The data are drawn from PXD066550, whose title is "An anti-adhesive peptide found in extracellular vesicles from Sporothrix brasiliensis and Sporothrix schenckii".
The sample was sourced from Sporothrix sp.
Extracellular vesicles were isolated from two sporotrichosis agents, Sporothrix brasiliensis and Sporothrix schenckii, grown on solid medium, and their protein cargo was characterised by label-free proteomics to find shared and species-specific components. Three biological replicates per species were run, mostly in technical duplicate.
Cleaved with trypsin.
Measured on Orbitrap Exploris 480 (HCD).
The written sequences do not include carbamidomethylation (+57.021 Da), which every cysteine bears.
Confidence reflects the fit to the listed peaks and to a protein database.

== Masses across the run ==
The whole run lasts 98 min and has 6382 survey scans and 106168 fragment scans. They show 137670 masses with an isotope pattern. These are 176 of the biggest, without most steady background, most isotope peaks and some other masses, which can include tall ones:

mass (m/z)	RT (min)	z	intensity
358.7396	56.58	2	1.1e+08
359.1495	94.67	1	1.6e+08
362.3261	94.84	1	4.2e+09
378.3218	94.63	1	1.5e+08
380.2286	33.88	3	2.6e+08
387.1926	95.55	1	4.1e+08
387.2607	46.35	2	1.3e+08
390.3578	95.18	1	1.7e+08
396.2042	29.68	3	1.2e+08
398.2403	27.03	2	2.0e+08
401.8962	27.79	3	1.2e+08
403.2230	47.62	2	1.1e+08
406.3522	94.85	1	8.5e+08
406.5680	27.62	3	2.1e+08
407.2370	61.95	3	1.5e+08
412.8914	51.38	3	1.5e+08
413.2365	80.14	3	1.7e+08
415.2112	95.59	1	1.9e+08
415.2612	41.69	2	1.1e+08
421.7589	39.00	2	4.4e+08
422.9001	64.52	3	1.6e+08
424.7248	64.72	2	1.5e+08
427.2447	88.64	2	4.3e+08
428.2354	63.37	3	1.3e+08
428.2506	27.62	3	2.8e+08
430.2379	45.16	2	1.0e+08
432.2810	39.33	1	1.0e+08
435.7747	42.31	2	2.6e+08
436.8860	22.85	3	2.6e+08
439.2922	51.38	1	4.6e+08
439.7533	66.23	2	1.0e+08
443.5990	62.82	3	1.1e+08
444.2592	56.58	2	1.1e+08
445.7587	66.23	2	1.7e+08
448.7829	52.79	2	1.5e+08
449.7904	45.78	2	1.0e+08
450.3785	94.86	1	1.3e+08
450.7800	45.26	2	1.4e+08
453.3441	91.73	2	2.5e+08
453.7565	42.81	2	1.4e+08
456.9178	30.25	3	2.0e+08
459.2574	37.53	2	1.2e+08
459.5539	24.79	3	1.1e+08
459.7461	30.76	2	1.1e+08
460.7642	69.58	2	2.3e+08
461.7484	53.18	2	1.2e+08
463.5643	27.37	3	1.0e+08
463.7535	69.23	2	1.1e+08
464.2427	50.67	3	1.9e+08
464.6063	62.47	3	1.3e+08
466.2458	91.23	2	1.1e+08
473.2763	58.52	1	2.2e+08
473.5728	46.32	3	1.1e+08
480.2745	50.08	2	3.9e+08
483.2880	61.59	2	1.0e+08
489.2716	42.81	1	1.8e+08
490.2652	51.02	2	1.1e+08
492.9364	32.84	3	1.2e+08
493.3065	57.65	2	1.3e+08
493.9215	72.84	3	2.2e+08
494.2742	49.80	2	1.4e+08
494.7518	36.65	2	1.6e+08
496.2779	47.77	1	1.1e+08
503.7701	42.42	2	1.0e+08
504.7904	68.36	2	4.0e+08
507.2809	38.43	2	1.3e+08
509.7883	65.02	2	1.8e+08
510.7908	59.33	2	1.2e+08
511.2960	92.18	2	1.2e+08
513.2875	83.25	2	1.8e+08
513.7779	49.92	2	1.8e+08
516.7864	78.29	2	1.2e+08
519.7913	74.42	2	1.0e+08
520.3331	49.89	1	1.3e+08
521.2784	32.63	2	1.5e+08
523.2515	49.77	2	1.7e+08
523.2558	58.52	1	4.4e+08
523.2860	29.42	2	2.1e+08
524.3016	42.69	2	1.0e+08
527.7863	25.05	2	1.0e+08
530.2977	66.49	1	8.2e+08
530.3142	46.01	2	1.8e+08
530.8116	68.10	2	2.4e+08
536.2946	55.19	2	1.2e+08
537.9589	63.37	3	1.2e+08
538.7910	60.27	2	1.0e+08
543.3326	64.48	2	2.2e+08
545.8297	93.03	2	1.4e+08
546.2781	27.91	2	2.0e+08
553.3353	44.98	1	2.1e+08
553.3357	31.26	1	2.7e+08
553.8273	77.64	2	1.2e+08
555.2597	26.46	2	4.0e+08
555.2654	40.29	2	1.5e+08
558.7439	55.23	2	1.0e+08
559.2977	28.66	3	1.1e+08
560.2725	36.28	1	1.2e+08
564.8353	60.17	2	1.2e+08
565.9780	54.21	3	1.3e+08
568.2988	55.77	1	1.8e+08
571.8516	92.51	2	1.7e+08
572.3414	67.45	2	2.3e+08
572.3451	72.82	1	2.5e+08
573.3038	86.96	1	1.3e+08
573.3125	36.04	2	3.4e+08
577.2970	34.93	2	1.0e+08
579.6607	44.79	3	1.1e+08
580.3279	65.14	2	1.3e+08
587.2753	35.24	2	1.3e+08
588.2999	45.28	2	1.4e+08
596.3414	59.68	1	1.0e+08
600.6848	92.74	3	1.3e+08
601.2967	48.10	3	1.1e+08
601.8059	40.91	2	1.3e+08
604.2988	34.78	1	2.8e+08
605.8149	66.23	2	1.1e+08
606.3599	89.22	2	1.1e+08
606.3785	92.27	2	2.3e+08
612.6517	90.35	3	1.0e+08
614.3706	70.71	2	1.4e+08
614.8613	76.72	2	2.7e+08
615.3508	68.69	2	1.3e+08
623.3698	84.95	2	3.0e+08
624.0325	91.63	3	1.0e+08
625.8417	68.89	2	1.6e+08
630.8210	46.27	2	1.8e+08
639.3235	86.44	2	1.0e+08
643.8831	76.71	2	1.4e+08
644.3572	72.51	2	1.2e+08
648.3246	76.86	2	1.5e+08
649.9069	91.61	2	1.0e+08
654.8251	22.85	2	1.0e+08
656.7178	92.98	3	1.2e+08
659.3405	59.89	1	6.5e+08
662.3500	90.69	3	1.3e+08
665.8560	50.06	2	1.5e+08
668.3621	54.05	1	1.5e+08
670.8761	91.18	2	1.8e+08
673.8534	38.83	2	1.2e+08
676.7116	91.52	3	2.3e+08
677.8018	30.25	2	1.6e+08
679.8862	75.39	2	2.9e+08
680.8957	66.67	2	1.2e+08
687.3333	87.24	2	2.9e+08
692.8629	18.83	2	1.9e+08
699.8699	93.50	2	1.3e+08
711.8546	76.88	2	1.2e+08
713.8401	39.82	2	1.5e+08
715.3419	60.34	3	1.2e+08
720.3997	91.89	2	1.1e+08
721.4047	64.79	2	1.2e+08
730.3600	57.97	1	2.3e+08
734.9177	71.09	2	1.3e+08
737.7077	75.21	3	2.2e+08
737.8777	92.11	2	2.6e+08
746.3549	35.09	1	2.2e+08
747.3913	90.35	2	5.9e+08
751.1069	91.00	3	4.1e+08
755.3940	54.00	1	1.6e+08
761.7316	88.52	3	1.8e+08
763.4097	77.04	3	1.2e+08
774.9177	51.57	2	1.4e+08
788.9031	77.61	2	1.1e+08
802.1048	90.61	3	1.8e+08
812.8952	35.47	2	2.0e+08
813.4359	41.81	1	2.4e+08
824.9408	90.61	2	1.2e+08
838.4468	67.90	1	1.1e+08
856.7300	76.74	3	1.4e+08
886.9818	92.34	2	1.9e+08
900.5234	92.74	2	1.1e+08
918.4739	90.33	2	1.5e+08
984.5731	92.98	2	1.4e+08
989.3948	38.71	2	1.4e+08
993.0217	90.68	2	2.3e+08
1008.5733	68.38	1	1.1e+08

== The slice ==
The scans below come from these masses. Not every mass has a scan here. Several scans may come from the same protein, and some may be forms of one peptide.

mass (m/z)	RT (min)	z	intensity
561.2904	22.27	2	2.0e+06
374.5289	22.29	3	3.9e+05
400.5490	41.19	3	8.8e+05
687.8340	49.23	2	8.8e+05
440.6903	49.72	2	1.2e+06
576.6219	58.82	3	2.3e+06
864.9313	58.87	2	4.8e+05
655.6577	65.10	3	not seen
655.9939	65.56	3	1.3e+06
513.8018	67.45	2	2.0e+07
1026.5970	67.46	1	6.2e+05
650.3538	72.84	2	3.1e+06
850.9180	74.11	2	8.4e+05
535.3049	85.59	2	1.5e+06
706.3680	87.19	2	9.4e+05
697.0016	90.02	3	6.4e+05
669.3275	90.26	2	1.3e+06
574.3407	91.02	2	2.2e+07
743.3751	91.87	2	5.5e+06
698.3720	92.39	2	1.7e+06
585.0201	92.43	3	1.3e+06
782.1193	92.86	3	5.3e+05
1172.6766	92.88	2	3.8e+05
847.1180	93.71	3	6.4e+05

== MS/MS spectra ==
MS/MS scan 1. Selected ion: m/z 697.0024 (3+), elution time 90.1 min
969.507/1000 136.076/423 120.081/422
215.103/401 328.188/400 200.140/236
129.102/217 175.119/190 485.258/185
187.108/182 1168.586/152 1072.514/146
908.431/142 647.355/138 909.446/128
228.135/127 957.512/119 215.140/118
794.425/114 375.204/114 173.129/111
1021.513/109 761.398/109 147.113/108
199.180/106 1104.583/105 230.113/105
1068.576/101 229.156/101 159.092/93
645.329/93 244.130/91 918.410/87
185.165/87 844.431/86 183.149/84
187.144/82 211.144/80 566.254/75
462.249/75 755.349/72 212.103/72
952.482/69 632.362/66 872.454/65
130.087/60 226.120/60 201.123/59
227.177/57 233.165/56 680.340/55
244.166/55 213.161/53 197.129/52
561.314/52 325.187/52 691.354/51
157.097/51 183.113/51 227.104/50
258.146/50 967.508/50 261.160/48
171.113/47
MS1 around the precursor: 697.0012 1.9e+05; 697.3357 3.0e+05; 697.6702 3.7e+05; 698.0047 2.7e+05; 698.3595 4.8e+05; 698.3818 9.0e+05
Proposed sequence: AHLM[+15.9949]GTQYVYDFPEVFR (prob. 0.90)
Annotated peaks:
- F immonium, 120.081
- Y immonium, 136.076
- y1, 175.119
- b5-CH4SO, 462.249
- y5, 647.355
- b7-CH4SO, 691.354
- b7, 755.349
- y6, 794.425
- y7, 909.446
- b8, 918.410
- y8, 1072.514

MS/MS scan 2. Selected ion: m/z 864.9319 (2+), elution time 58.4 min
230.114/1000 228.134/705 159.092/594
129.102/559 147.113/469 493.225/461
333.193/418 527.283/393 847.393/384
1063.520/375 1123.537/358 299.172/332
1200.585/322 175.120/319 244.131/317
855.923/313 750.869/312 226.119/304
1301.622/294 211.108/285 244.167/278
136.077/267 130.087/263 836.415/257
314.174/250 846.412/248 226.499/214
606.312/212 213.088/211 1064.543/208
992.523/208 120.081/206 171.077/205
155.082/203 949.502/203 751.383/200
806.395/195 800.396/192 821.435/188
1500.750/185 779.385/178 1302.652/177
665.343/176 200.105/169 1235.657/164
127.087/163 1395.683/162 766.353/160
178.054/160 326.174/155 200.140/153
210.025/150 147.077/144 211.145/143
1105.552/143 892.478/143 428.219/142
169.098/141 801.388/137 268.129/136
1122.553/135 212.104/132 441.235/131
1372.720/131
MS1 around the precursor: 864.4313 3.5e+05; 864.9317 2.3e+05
Proposed sequence: VQAQTHNLTELCWK at M+1 (prob. 0.99)
Annotated peaks:
- y1-H2O, 129.102
- y1-NH3, 130.087
- y1, 147.113
- W immonium, 159.092
- int(QA), 200.105
- a2, 200.140
- b2-NH3, 211.108
- int(QT-H2O), 212.104
- b2, 228.134
- int(QT), 230.114
- b3, 299.172
- y2, 333.193
- y3, 493.225
- y4, 606.312
- b6, 665.343
- y12^2, 750.869
- a7, 751.383
- b7, 779.385
- y13-NH3^2, 806.395
- precursor-NH3^2, 855.923
- b8, 892.478
- y8, 1063.520
- b10, 1122.553
- y9, 1200.585
- b11, 1235.657
- y10, 1301.622
- b12, 1395.683
- y12, 1500.750

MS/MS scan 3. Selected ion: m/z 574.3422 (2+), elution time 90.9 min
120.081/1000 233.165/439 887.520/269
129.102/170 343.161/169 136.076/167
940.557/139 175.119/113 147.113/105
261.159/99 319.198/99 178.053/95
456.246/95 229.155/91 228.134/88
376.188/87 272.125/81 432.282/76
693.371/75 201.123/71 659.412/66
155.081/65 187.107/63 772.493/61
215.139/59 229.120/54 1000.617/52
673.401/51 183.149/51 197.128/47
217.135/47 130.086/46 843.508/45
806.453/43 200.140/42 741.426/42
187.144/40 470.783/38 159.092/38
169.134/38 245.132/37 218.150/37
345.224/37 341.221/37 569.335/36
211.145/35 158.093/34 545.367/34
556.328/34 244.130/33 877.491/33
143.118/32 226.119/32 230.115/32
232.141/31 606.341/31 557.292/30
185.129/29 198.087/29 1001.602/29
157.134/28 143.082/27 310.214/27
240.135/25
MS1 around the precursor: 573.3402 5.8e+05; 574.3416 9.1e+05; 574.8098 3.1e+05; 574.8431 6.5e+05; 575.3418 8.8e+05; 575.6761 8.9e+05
Proposed sequence: FLDLNILTAK (prob. 0.99)
Annotated peaks:
- F immonium, 120.081
- y1-H2O, 129.102
- y1-NH3, 130.086
- y1, 147.113
- int(LT-CO), 187.144
- int(LT-H2O), 197.128
- y2-H2O, 200.140
- y2-NH3, 201.123
- int(LT), 215.139
- y2, 218.150
- int(LN), 228.134
- int(LD), 229.120
- a2, 233.165
- b2, 261.159
- y3, 319.198
- int(LNI), 341.221
- int(DLN), 343.161
- b3, 376.188
- y4, 432.282
- int(LDLN), 456.246
- y5, 545.367
- y6, 659.412
- y7, 772.493
- y8, 887.520

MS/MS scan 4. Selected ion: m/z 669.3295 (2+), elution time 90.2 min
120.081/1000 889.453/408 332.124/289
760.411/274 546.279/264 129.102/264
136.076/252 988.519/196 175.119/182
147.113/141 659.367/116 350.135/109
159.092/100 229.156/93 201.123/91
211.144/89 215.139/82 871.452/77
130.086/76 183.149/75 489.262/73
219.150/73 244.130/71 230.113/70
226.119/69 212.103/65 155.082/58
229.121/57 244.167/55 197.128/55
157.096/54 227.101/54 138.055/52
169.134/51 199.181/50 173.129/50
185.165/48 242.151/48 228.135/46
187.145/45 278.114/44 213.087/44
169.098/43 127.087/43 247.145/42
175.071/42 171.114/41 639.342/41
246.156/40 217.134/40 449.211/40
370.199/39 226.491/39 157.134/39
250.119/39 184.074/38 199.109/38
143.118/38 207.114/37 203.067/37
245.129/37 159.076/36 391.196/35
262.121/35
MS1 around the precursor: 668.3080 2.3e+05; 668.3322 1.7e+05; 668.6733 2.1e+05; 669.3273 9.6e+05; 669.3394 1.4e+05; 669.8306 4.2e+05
Proposed sequence: DSFVETLGGWAR (prob. 0.99)
Annotated peaks:
- F immonium, 120.081
- int(LG-CO), 143.118
- W immonium, 159.092
- int(LG), 171.114
- a2, 175.071
- y1, 175.119
- int(TL-CO), 187.145
- int(TL-H2O), 197.128
- b2, 203.067
- int(TL), 215.139
- int(FV-CO), 219.150
- int(LGG), 228.135
- y2, 246.156
- int(FV), 247.145
- b3-H2O, 332.124
- b3, 350.135
- b4, 449.211
- y4, 489.262
- y5, 546.279
- y6, 659.367
- y7, 760.411
- y8-H2O, 871.452
- y8, 889.453
- y9, 988.519

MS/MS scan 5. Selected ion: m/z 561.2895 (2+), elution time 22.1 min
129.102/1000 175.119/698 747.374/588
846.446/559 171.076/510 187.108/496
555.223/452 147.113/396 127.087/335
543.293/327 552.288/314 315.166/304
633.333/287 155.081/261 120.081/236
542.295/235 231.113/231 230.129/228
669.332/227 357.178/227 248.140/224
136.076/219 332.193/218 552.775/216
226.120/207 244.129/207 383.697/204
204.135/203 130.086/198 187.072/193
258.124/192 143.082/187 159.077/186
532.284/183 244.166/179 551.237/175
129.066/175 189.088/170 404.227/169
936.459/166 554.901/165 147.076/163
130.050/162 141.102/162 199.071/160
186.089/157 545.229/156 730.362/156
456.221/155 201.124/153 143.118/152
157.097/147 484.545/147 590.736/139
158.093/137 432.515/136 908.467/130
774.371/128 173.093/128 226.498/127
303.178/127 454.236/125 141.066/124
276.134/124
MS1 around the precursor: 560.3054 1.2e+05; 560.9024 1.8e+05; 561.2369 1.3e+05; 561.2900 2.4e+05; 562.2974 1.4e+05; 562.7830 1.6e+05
Proposed sequence: QFVNTQTQR (prob. 0.99)
Annotated peaks:
- F immonium, 120.081
- y1-NH3, 158.093
- y1, 175.119
- a2, 248.140
- b2-H2O, 258.124
- b2, 276.134
- y2, 303.178
- int(VNT), 315.166
- y3, 404.227
- y4, 532.284
- precursor-H2O^2, 552.288
- precursor-NH3^2, 552.775
- y5, 633.333
- y6, 747.374
- y7, 846.446

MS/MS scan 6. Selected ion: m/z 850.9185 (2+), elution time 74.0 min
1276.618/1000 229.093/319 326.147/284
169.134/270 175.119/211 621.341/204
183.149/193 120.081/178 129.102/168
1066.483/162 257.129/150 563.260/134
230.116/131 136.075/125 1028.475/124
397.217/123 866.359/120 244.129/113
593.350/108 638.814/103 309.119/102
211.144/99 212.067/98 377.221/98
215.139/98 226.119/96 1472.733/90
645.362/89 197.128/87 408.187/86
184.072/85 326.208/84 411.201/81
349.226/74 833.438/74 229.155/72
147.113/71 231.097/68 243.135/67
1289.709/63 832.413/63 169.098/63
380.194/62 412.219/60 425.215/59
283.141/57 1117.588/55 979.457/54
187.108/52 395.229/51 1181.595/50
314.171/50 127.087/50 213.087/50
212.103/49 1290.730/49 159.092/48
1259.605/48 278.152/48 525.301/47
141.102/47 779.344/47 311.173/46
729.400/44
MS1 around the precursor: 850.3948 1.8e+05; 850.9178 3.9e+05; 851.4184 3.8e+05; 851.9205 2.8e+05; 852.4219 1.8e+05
Proposed sequence: NNPVPISISTDSWDR (prob. 0.99)
Annotated peaks:
- W immonium, 159.092
- int(PV-CO), 169.134
- y1, 175.119
- int(PI-CO), 183.149
- int(PV), 197.128
- int(PI), 211.144
- b2-NH3, 212.067
- int(NP), 212.103
- b2, 229.093
- b3-NH3, 309.119
- int(NPV), 311.173
- b3, 326.147
- a4, 397.217
- b4-NH3, 408.187
- b4, 425.215
- y4, 563.260
- y11^2, 638.814
- y7, 866.359
- y8, 979.457
- y9, 1066.483
- y11-NH3, 1259.605
- y11, 1276.618
- y13, 1472.733

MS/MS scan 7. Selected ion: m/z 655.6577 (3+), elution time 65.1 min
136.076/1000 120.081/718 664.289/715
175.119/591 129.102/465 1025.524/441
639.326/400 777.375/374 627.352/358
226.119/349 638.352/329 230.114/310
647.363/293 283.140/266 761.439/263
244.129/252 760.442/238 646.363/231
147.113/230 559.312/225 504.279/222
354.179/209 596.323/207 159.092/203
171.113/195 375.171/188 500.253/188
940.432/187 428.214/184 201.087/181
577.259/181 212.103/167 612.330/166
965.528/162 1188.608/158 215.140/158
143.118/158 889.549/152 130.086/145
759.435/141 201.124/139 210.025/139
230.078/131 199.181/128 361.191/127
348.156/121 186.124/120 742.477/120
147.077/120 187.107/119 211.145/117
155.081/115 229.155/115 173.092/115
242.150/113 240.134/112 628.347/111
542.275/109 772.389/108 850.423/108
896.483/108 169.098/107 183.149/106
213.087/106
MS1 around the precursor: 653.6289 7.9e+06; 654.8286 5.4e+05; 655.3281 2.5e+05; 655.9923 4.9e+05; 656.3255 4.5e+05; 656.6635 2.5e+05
Proposed sequence: LRDEIPTAEYLSSEADR (prob. 0.90)
Annotated peaks:
- Y immonium, 136.076
- y1, 175.119
- y5, 577.259
- b5, 627.352
- y6, 664.289
- y7, 777.375
- b8, 896.483
- y8, 940.432
- b9, 1025.524

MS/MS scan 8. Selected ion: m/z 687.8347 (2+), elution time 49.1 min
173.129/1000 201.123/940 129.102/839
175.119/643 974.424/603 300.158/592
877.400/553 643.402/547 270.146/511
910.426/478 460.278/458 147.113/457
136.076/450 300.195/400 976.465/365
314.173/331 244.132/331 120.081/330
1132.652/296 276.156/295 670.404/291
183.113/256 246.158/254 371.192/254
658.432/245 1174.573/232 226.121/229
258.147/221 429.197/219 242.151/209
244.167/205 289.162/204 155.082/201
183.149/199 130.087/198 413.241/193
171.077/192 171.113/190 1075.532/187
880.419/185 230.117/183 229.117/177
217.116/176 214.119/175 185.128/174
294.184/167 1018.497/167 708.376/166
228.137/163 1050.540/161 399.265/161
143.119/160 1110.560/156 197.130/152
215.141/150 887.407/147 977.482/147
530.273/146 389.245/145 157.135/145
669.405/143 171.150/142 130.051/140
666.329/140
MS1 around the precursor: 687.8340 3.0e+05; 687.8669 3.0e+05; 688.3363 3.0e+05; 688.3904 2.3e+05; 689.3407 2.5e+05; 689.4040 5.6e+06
Proposed sequence: ISSISDM[+15.9949]SYLSR (prob. 0.90)
Annotated peaks:
- Y immonium, 136.076
- a2, 173.129
- y1, 175.119
- b2-H2O, 183.113
- b2, 201.123
- b3-H2O, 270.146
- y7, 887.407
- y8-CH4SO, 910.426
- y8, 974.424

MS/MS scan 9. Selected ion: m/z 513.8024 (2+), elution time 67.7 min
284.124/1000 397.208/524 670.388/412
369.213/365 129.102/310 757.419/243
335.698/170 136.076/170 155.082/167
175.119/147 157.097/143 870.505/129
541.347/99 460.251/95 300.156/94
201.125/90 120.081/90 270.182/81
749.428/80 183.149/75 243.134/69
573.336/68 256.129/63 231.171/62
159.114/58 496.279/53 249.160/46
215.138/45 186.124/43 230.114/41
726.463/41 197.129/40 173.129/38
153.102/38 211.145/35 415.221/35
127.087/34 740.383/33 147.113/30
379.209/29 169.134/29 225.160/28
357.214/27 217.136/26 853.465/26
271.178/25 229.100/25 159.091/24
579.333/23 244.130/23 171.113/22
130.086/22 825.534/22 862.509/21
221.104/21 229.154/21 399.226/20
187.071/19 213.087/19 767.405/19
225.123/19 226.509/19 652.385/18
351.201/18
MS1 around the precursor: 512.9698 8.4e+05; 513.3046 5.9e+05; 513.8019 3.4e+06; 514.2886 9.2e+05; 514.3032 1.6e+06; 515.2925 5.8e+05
Proposed sequence: GVLSPLGIDR (prob. 0.99)
Annotated peaks:
- a2, 129.102
- b2, 157.097
- y1, 175.119
- b3, 270.182
- y6^2, 335.698
- b4, 357.214
- int(LGID), 399.226
- y4, 460.251
- int(PLGID), 496.279
- y5, 573.336
- y6, 670.388
- y7, 757.419
- y8, 870.505

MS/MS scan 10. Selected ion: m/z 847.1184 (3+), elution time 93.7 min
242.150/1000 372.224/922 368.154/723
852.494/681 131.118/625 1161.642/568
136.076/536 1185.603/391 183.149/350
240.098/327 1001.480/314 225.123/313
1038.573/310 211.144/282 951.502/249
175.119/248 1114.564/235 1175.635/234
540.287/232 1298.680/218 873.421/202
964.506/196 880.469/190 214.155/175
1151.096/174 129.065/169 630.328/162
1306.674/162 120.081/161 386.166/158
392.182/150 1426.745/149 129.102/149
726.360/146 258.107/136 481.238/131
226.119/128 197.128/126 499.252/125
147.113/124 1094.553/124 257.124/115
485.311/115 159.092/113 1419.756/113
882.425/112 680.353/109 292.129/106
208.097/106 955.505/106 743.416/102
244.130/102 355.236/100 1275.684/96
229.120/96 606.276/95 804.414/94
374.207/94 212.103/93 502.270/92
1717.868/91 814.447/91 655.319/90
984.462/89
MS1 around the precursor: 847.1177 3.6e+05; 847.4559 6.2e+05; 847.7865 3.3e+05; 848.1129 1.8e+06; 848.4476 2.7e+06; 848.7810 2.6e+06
Proposed sequence: EQQLLPIYQQLAIQFADLHDR (prob. 0.99)
Annotated peaks:
- F immonium, 120.081
- Y immonium, 136.076
- y1, 175.119
- b2-H2O, 240.098
- b2, 258.107
- int(QLL), 355.236
- b3-H2O, 368.154
- int(PIY), 374.207
- b3, 386.166
- b4-H2O, 481.238
- b4, 499.252
- int(PIYQ), 502.270
- y4, 540.287
- int(PIYQQ), 630.328
- y5, 655.319
- y6, 726.360
- y7, 873.421
- y16-H2O^2, 955.505
- y16^2, 964.506
- y8-NH3, 984.462
- y8, 1001.480
- y9, 1114.564
- y10, 1185.603
- y11, 1298.680
- y12, 1426.745
- y14, 1717.868

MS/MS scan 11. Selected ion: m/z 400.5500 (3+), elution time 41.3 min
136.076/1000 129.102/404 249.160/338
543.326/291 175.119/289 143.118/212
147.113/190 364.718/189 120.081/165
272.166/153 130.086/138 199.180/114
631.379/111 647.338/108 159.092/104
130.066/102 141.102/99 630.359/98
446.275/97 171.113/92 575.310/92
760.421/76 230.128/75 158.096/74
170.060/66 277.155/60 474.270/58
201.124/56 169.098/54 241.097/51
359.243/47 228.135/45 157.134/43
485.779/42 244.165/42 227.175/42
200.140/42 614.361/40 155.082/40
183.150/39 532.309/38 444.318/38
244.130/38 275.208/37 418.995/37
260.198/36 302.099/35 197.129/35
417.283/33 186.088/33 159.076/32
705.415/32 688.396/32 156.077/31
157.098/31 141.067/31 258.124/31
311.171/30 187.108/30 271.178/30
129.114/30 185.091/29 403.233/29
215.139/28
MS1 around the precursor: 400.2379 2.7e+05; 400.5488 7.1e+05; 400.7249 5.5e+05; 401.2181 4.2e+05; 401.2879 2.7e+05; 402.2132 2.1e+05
Proposed sequence: YLYLDDAAKK (prob. 0.99)
Annotated peaks:
- y1-H2O, 129.102
- y1-NH3, 130.086
- Y immonium, 136.076
- y1, 147.113
- a2, 249.160
- int(AAK), 271.178
- y2, 275.208
- b2, 277.155
- int(DDA), 302.099
- y4, 417.283
- y5, 532.309
- y6, 647.338
- y7, 760.421

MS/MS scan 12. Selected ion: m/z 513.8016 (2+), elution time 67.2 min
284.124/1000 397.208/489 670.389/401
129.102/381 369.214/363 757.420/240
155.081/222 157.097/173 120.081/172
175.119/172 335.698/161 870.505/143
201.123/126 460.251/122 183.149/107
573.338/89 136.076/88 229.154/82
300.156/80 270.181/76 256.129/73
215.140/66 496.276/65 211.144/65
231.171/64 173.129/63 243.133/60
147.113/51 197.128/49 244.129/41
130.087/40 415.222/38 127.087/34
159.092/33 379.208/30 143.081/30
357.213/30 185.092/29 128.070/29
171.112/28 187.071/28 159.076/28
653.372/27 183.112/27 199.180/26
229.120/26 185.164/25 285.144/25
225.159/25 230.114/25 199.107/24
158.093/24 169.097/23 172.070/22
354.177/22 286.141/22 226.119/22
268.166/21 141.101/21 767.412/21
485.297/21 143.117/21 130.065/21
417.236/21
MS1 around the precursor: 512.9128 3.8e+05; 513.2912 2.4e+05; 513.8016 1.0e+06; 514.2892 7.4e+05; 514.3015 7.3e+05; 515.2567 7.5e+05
The same precursor as scan 9. Recurring here: scan 9's b4, y1, y4, y5, y6, y6^2, y7 and y8.
Proposed sequence: GVLSPLGIDR (prob. 0.99)
Annotated peaks:
- a2, 129.102
- b2, 157.097
- y1-NH3, 158.093
- y1, 175.119
- int(PLG), 268.166
- b3, 270.181
- int(GID), 286.141
- y6^2, 335.698
- b4, 357.213
- y4, 460.251
- int(PLGID), 496.276
- y5, 573.338
- y6, 670.389
- y7, 757.420
- y8, 870.505

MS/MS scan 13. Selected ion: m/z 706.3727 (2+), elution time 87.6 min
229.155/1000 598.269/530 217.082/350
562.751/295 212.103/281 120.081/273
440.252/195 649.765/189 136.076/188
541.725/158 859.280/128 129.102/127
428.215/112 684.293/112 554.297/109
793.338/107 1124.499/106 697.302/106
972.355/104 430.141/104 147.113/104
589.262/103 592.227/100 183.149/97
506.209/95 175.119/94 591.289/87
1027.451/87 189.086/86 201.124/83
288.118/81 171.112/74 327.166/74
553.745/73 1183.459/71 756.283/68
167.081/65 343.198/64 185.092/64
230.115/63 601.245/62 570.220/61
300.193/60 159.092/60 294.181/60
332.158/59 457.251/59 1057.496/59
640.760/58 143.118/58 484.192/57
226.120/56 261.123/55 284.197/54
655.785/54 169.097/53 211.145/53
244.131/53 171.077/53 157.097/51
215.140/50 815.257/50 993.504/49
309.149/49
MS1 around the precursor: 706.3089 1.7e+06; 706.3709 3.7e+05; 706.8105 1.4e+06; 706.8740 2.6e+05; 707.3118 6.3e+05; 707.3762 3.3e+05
Proposed sequence: LGLANELM[+15.9949]PYFK (prob. 0.99)
Annotated peaks:
- F immonium, 120.081
- y1-H2O, 129.102
- Y immonium, 136.076
- a2, 143.118
- y1, 147.113
- b2, 171.112
- b3, 284.197
- y2, 294.181
- y4, 554.297
- y8-CH4SO, 993.504
- y8, 1057.496

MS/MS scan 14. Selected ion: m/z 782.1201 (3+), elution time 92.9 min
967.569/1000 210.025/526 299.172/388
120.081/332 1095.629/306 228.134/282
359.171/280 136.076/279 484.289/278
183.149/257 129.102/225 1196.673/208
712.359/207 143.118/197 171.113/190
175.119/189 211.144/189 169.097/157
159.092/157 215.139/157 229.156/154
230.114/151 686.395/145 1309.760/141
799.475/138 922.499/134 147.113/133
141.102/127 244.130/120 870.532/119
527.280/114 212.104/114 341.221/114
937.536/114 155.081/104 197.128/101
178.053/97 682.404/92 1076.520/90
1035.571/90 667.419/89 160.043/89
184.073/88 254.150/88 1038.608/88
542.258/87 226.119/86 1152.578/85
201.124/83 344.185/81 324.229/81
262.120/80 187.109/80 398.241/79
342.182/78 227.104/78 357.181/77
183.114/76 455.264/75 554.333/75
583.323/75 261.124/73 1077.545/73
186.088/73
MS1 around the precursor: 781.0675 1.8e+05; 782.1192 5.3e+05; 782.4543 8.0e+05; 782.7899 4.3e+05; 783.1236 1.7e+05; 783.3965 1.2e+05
Proposed sequence: AVQVEGQPIILTGAPALNNLLGR (prob. 0.99)
Annotated peaks:
- a2, 143.118
- b2, 171.113
- y1, 175.119
- int(TGA-H2O), 212.104
- int(GAP), 226.119
- int(TGA), 230.114
- b3, 299.172
- int(PII), 324.229
- int(NLL), 341.221
- b4, 398.241
- int(LNNL), 455.264
- y9^2, 484.289
- b5, 527.280
- y6, 686.395
- b7, 712.359
- y7, 799.475
- b9, 922.499
- y9, 967.569
- y10, 1038.608
- y11, 1095.629
- y12, 1196.673
- y13, 1309.760

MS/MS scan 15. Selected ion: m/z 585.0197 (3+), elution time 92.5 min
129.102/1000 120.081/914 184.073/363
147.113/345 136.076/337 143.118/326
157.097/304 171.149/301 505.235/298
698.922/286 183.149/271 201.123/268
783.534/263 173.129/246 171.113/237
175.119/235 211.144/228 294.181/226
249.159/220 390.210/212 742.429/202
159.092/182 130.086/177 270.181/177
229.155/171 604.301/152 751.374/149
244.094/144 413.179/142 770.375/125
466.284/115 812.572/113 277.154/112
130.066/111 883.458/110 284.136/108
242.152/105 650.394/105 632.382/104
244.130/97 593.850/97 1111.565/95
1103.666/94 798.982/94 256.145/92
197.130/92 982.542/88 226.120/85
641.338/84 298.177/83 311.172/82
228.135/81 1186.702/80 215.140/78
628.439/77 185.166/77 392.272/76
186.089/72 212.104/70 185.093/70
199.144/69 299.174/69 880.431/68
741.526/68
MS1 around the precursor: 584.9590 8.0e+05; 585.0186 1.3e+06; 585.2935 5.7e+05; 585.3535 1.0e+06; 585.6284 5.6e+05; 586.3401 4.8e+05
Relative to scan 9, the neutral mass is about 726.45 Da heavier. The peaks in common include scan 9's b2 and b3. Moved by the same mass, divided by the ion's charge: that scan's y4 to 1186.702 (y11 here), y6^2 to 698.922 (y13^2 here).
Proposed sequence: GVLSPLGID[+14.0157]RVPGALFK (prob. 0.60) / GVLSPLGIDR[+14.0157]VPGALFK (prob. 0.25)
The fragments leave the site open.
Annotated peaks, taking the likeliest candidate:
- F immonium, 120.081
- a2, 129.102
- y1-NH3, 130.086
- y1, 147.113
- b2, 157.097
- int(PGA), 226.120
- int(GAL), 242.152
- b3, 270.181
- y2-NH3, 277.154
- y2, 294.181
- int(LSP), 298.177
- y11^2, 593.850
- y6, 632.382
- y12^2, 650.394
- y13^2, 698.922
- y14^2, 742.429
- y15^2, 798.982
- b11-H2O, 1103.666
- y11, 1186.702

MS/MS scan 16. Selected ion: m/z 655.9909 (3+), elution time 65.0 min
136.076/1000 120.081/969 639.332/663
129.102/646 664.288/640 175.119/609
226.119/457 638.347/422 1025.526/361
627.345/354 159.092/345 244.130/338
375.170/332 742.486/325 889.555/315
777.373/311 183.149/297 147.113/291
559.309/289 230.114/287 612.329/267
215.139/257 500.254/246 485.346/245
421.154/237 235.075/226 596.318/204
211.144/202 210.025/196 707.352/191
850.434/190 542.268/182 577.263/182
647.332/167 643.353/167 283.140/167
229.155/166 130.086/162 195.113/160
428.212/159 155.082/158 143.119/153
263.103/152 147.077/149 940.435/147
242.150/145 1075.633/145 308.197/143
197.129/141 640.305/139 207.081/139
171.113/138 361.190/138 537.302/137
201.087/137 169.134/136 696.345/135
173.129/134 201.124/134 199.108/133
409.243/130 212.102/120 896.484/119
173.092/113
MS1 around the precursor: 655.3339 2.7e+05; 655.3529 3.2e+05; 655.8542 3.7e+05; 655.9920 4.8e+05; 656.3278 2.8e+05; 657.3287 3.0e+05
Proposed sequence: LRDEIPTAEYLSSEADR at M+1 (prob. 0.99)
Annotated peaks:
- Y immonium, 136.076
- y1, 175.119
- y5, 577.263
- b5, 627.345
- y6, 664.288
- y7, 777.373
- b8, 896.484
- y8, 940.435
- b9, 1025.526

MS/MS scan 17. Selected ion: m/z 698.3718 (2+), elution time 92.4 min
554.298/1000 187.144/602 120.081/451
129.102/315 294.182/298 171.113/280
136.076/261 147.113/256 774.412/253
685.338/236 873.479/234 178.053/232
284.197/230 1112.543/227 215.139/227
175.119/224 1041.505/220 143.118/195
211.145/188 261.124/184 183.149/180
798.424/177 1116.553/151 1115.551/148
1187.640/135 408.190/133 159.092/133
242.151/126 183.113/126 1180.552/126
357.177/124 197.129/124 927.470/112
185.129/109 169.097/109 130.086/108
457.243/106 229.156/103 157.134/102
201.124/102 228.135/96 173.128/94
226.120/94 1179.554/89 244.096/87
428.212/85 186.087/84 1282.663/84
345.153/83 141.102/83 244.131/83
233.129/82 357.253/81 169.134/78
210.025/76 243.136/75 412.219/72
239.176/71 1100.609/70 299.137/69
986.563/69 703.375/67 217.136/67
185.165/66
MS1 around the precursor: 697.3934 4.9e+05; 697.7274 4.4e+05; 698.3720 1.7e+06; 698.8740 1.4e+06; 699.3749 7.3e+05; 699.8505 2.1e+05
Compared with scan 13, this peptide measures about 16.00 Da lighter. Recurring here: scan 13's b2, b3, y1, y2 and y4. Shifted by that mass: that scan's y8 to 1041.505.
Proposed sequence: LGLANELMPYFK (prob. 0.99)
Annotated peaks:
- F immonium, 120.081
- y1-H2O, 129.102
- y1-NH3, 130.086
- Y immonium, 136.076
- a2, 143.118
- y1, 147.113
- int(LA-CO), 157.134
- b2, 171.113
- int(LA), 185.129
- int(AN), 186.087
- int(EL-CO), 215.139
- int(PY-CO), 233.129
- int(GLA), 242.151
- int(EL), 243.136
- int(PY), 261.124
- b3, 284.197
- y2, 294.182
- int(NEL), 357.177
- int(PYF), 408.190
- int(LANE), 428.212
- y3, 457.243
- y4, 554.298
- y5, 685.338
- y6, 798.424
- y7, 927.470
- y8, 1041.505
- y9, 1112.543
- y11, 1282.663

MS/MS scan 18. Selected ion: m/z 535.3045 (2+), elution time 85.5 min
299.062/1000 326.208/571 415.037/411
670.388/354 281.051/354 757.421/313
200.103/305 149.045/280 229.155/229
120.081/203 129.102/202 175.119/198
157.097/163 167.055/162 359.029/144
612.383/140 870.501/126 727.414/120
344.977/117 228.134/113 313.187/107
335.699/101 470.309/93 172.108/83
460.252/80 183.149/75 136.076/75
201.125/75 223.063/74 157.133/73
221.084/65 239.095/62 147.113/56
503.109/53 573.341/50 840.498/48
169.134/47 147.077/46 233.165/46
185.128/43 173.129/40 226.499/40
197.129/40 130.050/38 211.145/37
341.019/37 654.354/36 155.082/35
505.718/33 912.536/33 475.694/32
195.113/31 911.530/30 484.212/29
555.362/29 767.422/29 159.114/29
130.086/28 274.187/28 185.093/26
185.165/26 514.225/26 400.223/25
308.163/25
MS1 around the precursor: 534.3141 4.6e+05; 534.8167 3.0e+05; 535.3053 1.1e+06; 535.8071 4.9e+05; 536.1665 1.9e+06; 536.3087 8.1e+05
Relative to scan 9, this peptide measures about 43.00 Da heavier. The peaks in common include that scan's y1, y4, y5, y6, y6^2, y7 and y8. Moved by the same mass: scan 9's b2 to 200.103, b3 to 313.187, b4 to 400.223.
Proposed sequence: [+43.0058]-GVLSPLGIDR (prob. 0.80) / something unlisted (prob. 0.20)
Annotated peaks:
- a2, 172.108
- y1, 175.119
- b2, 200.103
- b3, 313.187
- y6^2, 335.699
- b4, 400.223
- y4, 460.252
- y5, 573.341
- y6, 670.388
- y7, 757.421
- y8, 870.501

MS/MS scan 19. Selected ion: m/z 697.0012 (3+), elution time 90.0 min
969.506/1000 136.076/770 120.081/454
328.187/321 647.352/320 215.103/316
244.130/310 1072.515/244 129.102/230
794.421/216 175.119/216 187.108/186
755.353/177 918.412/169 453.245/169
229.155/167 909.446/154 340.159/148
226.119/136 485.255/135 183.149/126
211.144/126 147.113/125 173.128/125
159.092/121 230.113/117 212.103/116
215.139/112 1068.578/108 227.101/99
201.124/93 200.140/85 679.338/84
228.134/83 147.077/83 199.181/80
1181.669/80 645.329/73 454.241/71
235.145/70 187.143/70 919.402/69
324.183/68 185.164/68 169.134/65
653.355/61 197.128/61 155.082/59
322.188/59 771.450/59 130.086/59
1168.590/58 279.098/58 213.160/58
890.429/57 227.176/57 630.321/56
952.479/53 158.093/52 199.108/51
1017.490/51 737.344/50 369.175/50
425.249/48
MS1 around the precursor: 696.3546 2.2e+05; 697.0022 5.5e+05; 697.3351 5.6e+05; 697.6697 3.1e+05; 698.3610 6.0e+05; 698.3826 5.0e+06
The same precursor as scan 1 and at about the same time. Shared peaks include that scan's b7, b8, y1, y5, y6, y7 and y8.
Proposed sequence: AHLM[+15.9949]GTQYVYDFPEVFR (prob. 0.99)
Annotated peaks:
- F immonium, 120.081
- Y immonium, 136.076
- y1-NH3, 158.093
- y1, 175.119
- b3, 322.188
- y5^2, 324.183
- b7-H2O^2, 369.175
- y5-NH3, 630.321
- y5, 647.352
- b7-H2O, 737.344
- b7, 755.353
- y6, 794.421
- y7, 909.446
- b8, 918.412
- b9, 1017.490
- y8, 1072.515

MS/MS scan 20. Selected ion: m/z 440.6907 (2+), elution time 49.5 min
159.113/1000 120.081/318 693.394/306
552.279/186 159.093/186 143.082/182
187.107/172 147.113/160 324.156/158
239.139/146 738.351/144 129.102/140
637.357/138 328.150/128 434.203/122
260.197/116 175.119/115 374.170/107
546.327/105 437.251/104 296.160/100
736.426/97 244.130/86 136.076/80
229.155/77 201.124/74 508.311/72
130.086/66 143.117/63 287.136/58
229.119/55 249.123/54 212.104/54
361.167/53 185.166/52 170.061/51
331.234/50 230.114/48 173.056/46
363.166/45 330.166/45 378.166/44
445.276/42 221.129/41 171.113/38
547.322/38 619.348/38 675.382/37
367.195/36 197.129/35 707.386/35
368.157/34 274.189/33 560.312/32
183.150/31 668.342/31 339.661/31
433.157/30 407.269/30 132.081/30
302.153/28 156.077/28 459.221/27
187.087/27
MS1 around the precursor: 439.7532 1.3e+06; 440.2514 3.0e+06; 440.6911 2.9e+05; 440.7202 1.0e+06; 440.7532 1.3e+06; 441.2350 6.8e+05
Proposed sequence: no peptide assigned

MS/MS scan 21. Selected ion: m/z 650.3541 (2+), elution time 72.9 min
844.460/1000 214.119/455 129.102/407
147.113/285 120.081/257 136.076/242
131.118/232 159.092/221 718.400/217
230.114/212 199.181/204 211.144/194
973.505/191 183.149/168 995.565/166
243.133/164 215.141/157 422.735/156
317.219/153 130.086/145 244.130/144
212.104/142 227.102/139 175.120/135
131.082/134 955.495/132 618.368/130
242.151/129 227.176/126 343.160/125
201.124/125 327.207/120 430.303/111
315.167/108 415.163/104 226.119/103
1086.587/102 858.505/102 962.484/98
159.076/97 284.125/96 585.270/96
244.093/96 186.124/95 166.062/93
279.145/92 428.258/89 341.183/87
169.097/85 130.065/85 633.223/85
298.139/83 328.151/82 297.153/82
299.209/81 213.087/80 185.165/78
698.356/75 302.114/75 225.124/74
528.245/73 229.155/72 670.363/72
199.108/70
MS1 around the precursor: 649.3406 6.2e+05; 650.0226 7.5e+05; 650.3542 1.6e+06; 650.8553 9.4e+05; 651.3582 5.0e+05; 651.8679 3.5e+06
Proposed sequence: GGVLEPEGMIGIK (prob. 0.99)
Annotated peaks:
- y1-H2O, 129.102
- y1-NH3, 130.086
- y1, 147.113
- a3, 186.124
- b3, 214.119
- int(PEG), 284.125
- y3-H2O, 299.209
- y3, 317.219
- b4, 327.207
- int(PEGM), 415.163
- y8^2, 422.735
- y4, 430.303
- int(PEGMIG), 585.270
- y6, 618.368
- y8, 844.460
- y9-H2O, 955.495
- y9, 973.505
- y10, 1086.587

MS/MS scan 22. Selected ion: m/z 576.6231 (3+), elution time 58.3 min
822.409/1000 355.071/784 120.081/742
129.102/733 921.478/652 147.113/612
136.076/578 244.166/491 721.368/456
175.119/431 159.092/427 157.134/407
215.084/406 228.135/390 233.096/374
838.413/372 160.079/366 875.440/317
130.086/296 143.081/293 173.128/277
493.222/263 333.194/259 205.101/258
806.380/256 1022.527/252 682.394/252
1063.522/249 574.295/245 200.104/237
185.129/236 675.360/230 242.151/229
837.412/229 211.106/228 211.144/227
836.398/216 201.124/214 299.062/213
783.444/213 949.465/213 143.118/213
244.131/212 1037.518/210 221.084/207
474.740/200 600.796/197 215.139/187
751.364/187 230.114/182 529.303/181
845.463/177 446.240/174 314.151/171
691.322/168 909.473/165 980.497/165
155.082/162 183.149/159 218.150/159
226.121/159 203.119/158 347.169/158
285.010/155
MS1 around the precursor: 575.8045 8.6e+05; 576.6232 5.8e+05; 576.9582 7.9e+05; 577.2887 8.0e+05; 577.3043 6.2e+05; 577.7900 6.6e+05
Proposed sequence: VQAQTHNLTELCWK (prob. 0.99)
Annotated peaks:
- y1-H2O, 129.102
- y1-NH3, 130.086
- y1, 147.113
- W immonium, 159.092
- b2-NH3, 211.106
- b2, 228.135
- y2, 333.194
- y3, 493.222
- y9^2, 600.796
- y13-NH3^2, 806.380
- y6, 836.398
- b8-NH3, 875.440
- y8, 1063.522
Probably co-isolated: MTVTFQVGDR [z=2] - y1 175.119, b2 233.096, y3 347.169, y4 446.240, y5 574.295, y6 721.368, y7 822.409, y8 921.478, y9 1022.527

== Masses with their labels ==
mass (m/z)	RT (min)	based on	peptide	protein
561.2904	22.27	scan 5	QFVNTQTQR	TIM8
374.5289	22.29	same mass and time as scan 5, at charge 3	QFVNTQTQR	TIM8
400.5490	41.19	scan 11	YLYLDDAAKK	ACC1
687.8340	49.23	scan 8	ISSISDM[+15.9949]SYLSR	ACC1
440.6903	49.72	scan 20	not assigned	-
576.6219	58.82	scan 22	VQAQTHNLTELCWK	TIM8
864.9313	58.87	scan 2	VQAQTHNLTELCWK at M+1	TIM8
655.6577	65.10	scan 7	LRDEIPTAEYLSSEADR	ACC1
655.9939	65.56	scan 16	LRDEIPTAEYLSSEADR at M+1	ACC1
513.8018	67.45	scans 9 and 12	GVLSPLGIDR	Mitochondrial integral membrane protein (A0ABP0CCB5)
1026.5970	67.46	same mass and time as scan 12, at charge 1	GVLSPLGIDR	Mitochondrial integral membrane protein (A0ABP0CCB5)
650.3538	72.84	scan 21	GGVLEPEGMIGIK	ACC1
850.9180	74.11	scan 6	NNPVPISISTDSWDR	ACC1
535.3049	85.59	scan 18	[+43.0058]-GVLSPLGIDR (uncertain)	Mitochondrial integral membrane protein (A0ABP0CCB5), if the peptide is right
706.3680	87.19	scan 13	LGLANELM[+15.9949]PYFK	ACC1
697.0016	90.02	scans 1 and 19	AHLM[+15.9949]GTQYVYDFPEVFR	ACC1
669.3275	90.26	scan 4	DSFVETLGGWAR	ACC1
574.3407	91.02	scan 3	FLDLNILTAK	a variant or close relative of TIM8
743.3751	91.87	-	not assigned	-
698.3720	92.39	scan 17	LGLANELMPYFK	ACC1
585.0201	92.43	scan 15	GVLSPLGID[+14.0157]RVPGALFK (site uncertain)	Mitochondrial integral membrane protein (A0ABP0CCB5)
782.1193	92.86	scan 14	AVQVEGQPIILTGAPALNNLLGR	ACC1
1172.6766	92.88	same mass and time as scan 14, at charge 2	AVQVEGQPIILTGAPALNNLLGR	ACC1
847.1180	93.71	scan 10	EQQLLPIYQQLAIQFADLHDR	ACC1

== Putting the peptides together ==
- Scans 1, 4, 6, 7, 8, 10, 11, 13, 14, 16, 17, 19 and 21: 10 peptides of Acetyl-coenzyme-A carboxylase (ACC1, A0ABP0B0D5, Sporothrix eucalyptigena). These scans cover residues 1172-1183, 1382-1398, 1538-1554, 1674-1685, 1700-1709, 1786-1808, 1855-1869, 1904-1915, 2062-2074 and 2122-2142 of its 2296 residues.
- Scans 2, 3, 5 and 22: 3 peptides of Mitochondrial import inner membrane translocase subunit (TIM8, A0ABP0BV47, Sporothrix eucalyptigena) or of its close relatives.
- Scans 9, 12 and 15: 2 peptides of Mitochondrial integral membrane protein (SEUCBS140593_007196, A0ABP0CCB5, Sporothrix eucalyptigena). These scans cover residues 401-417 of its 563 residues. Scan 18 may belong here too.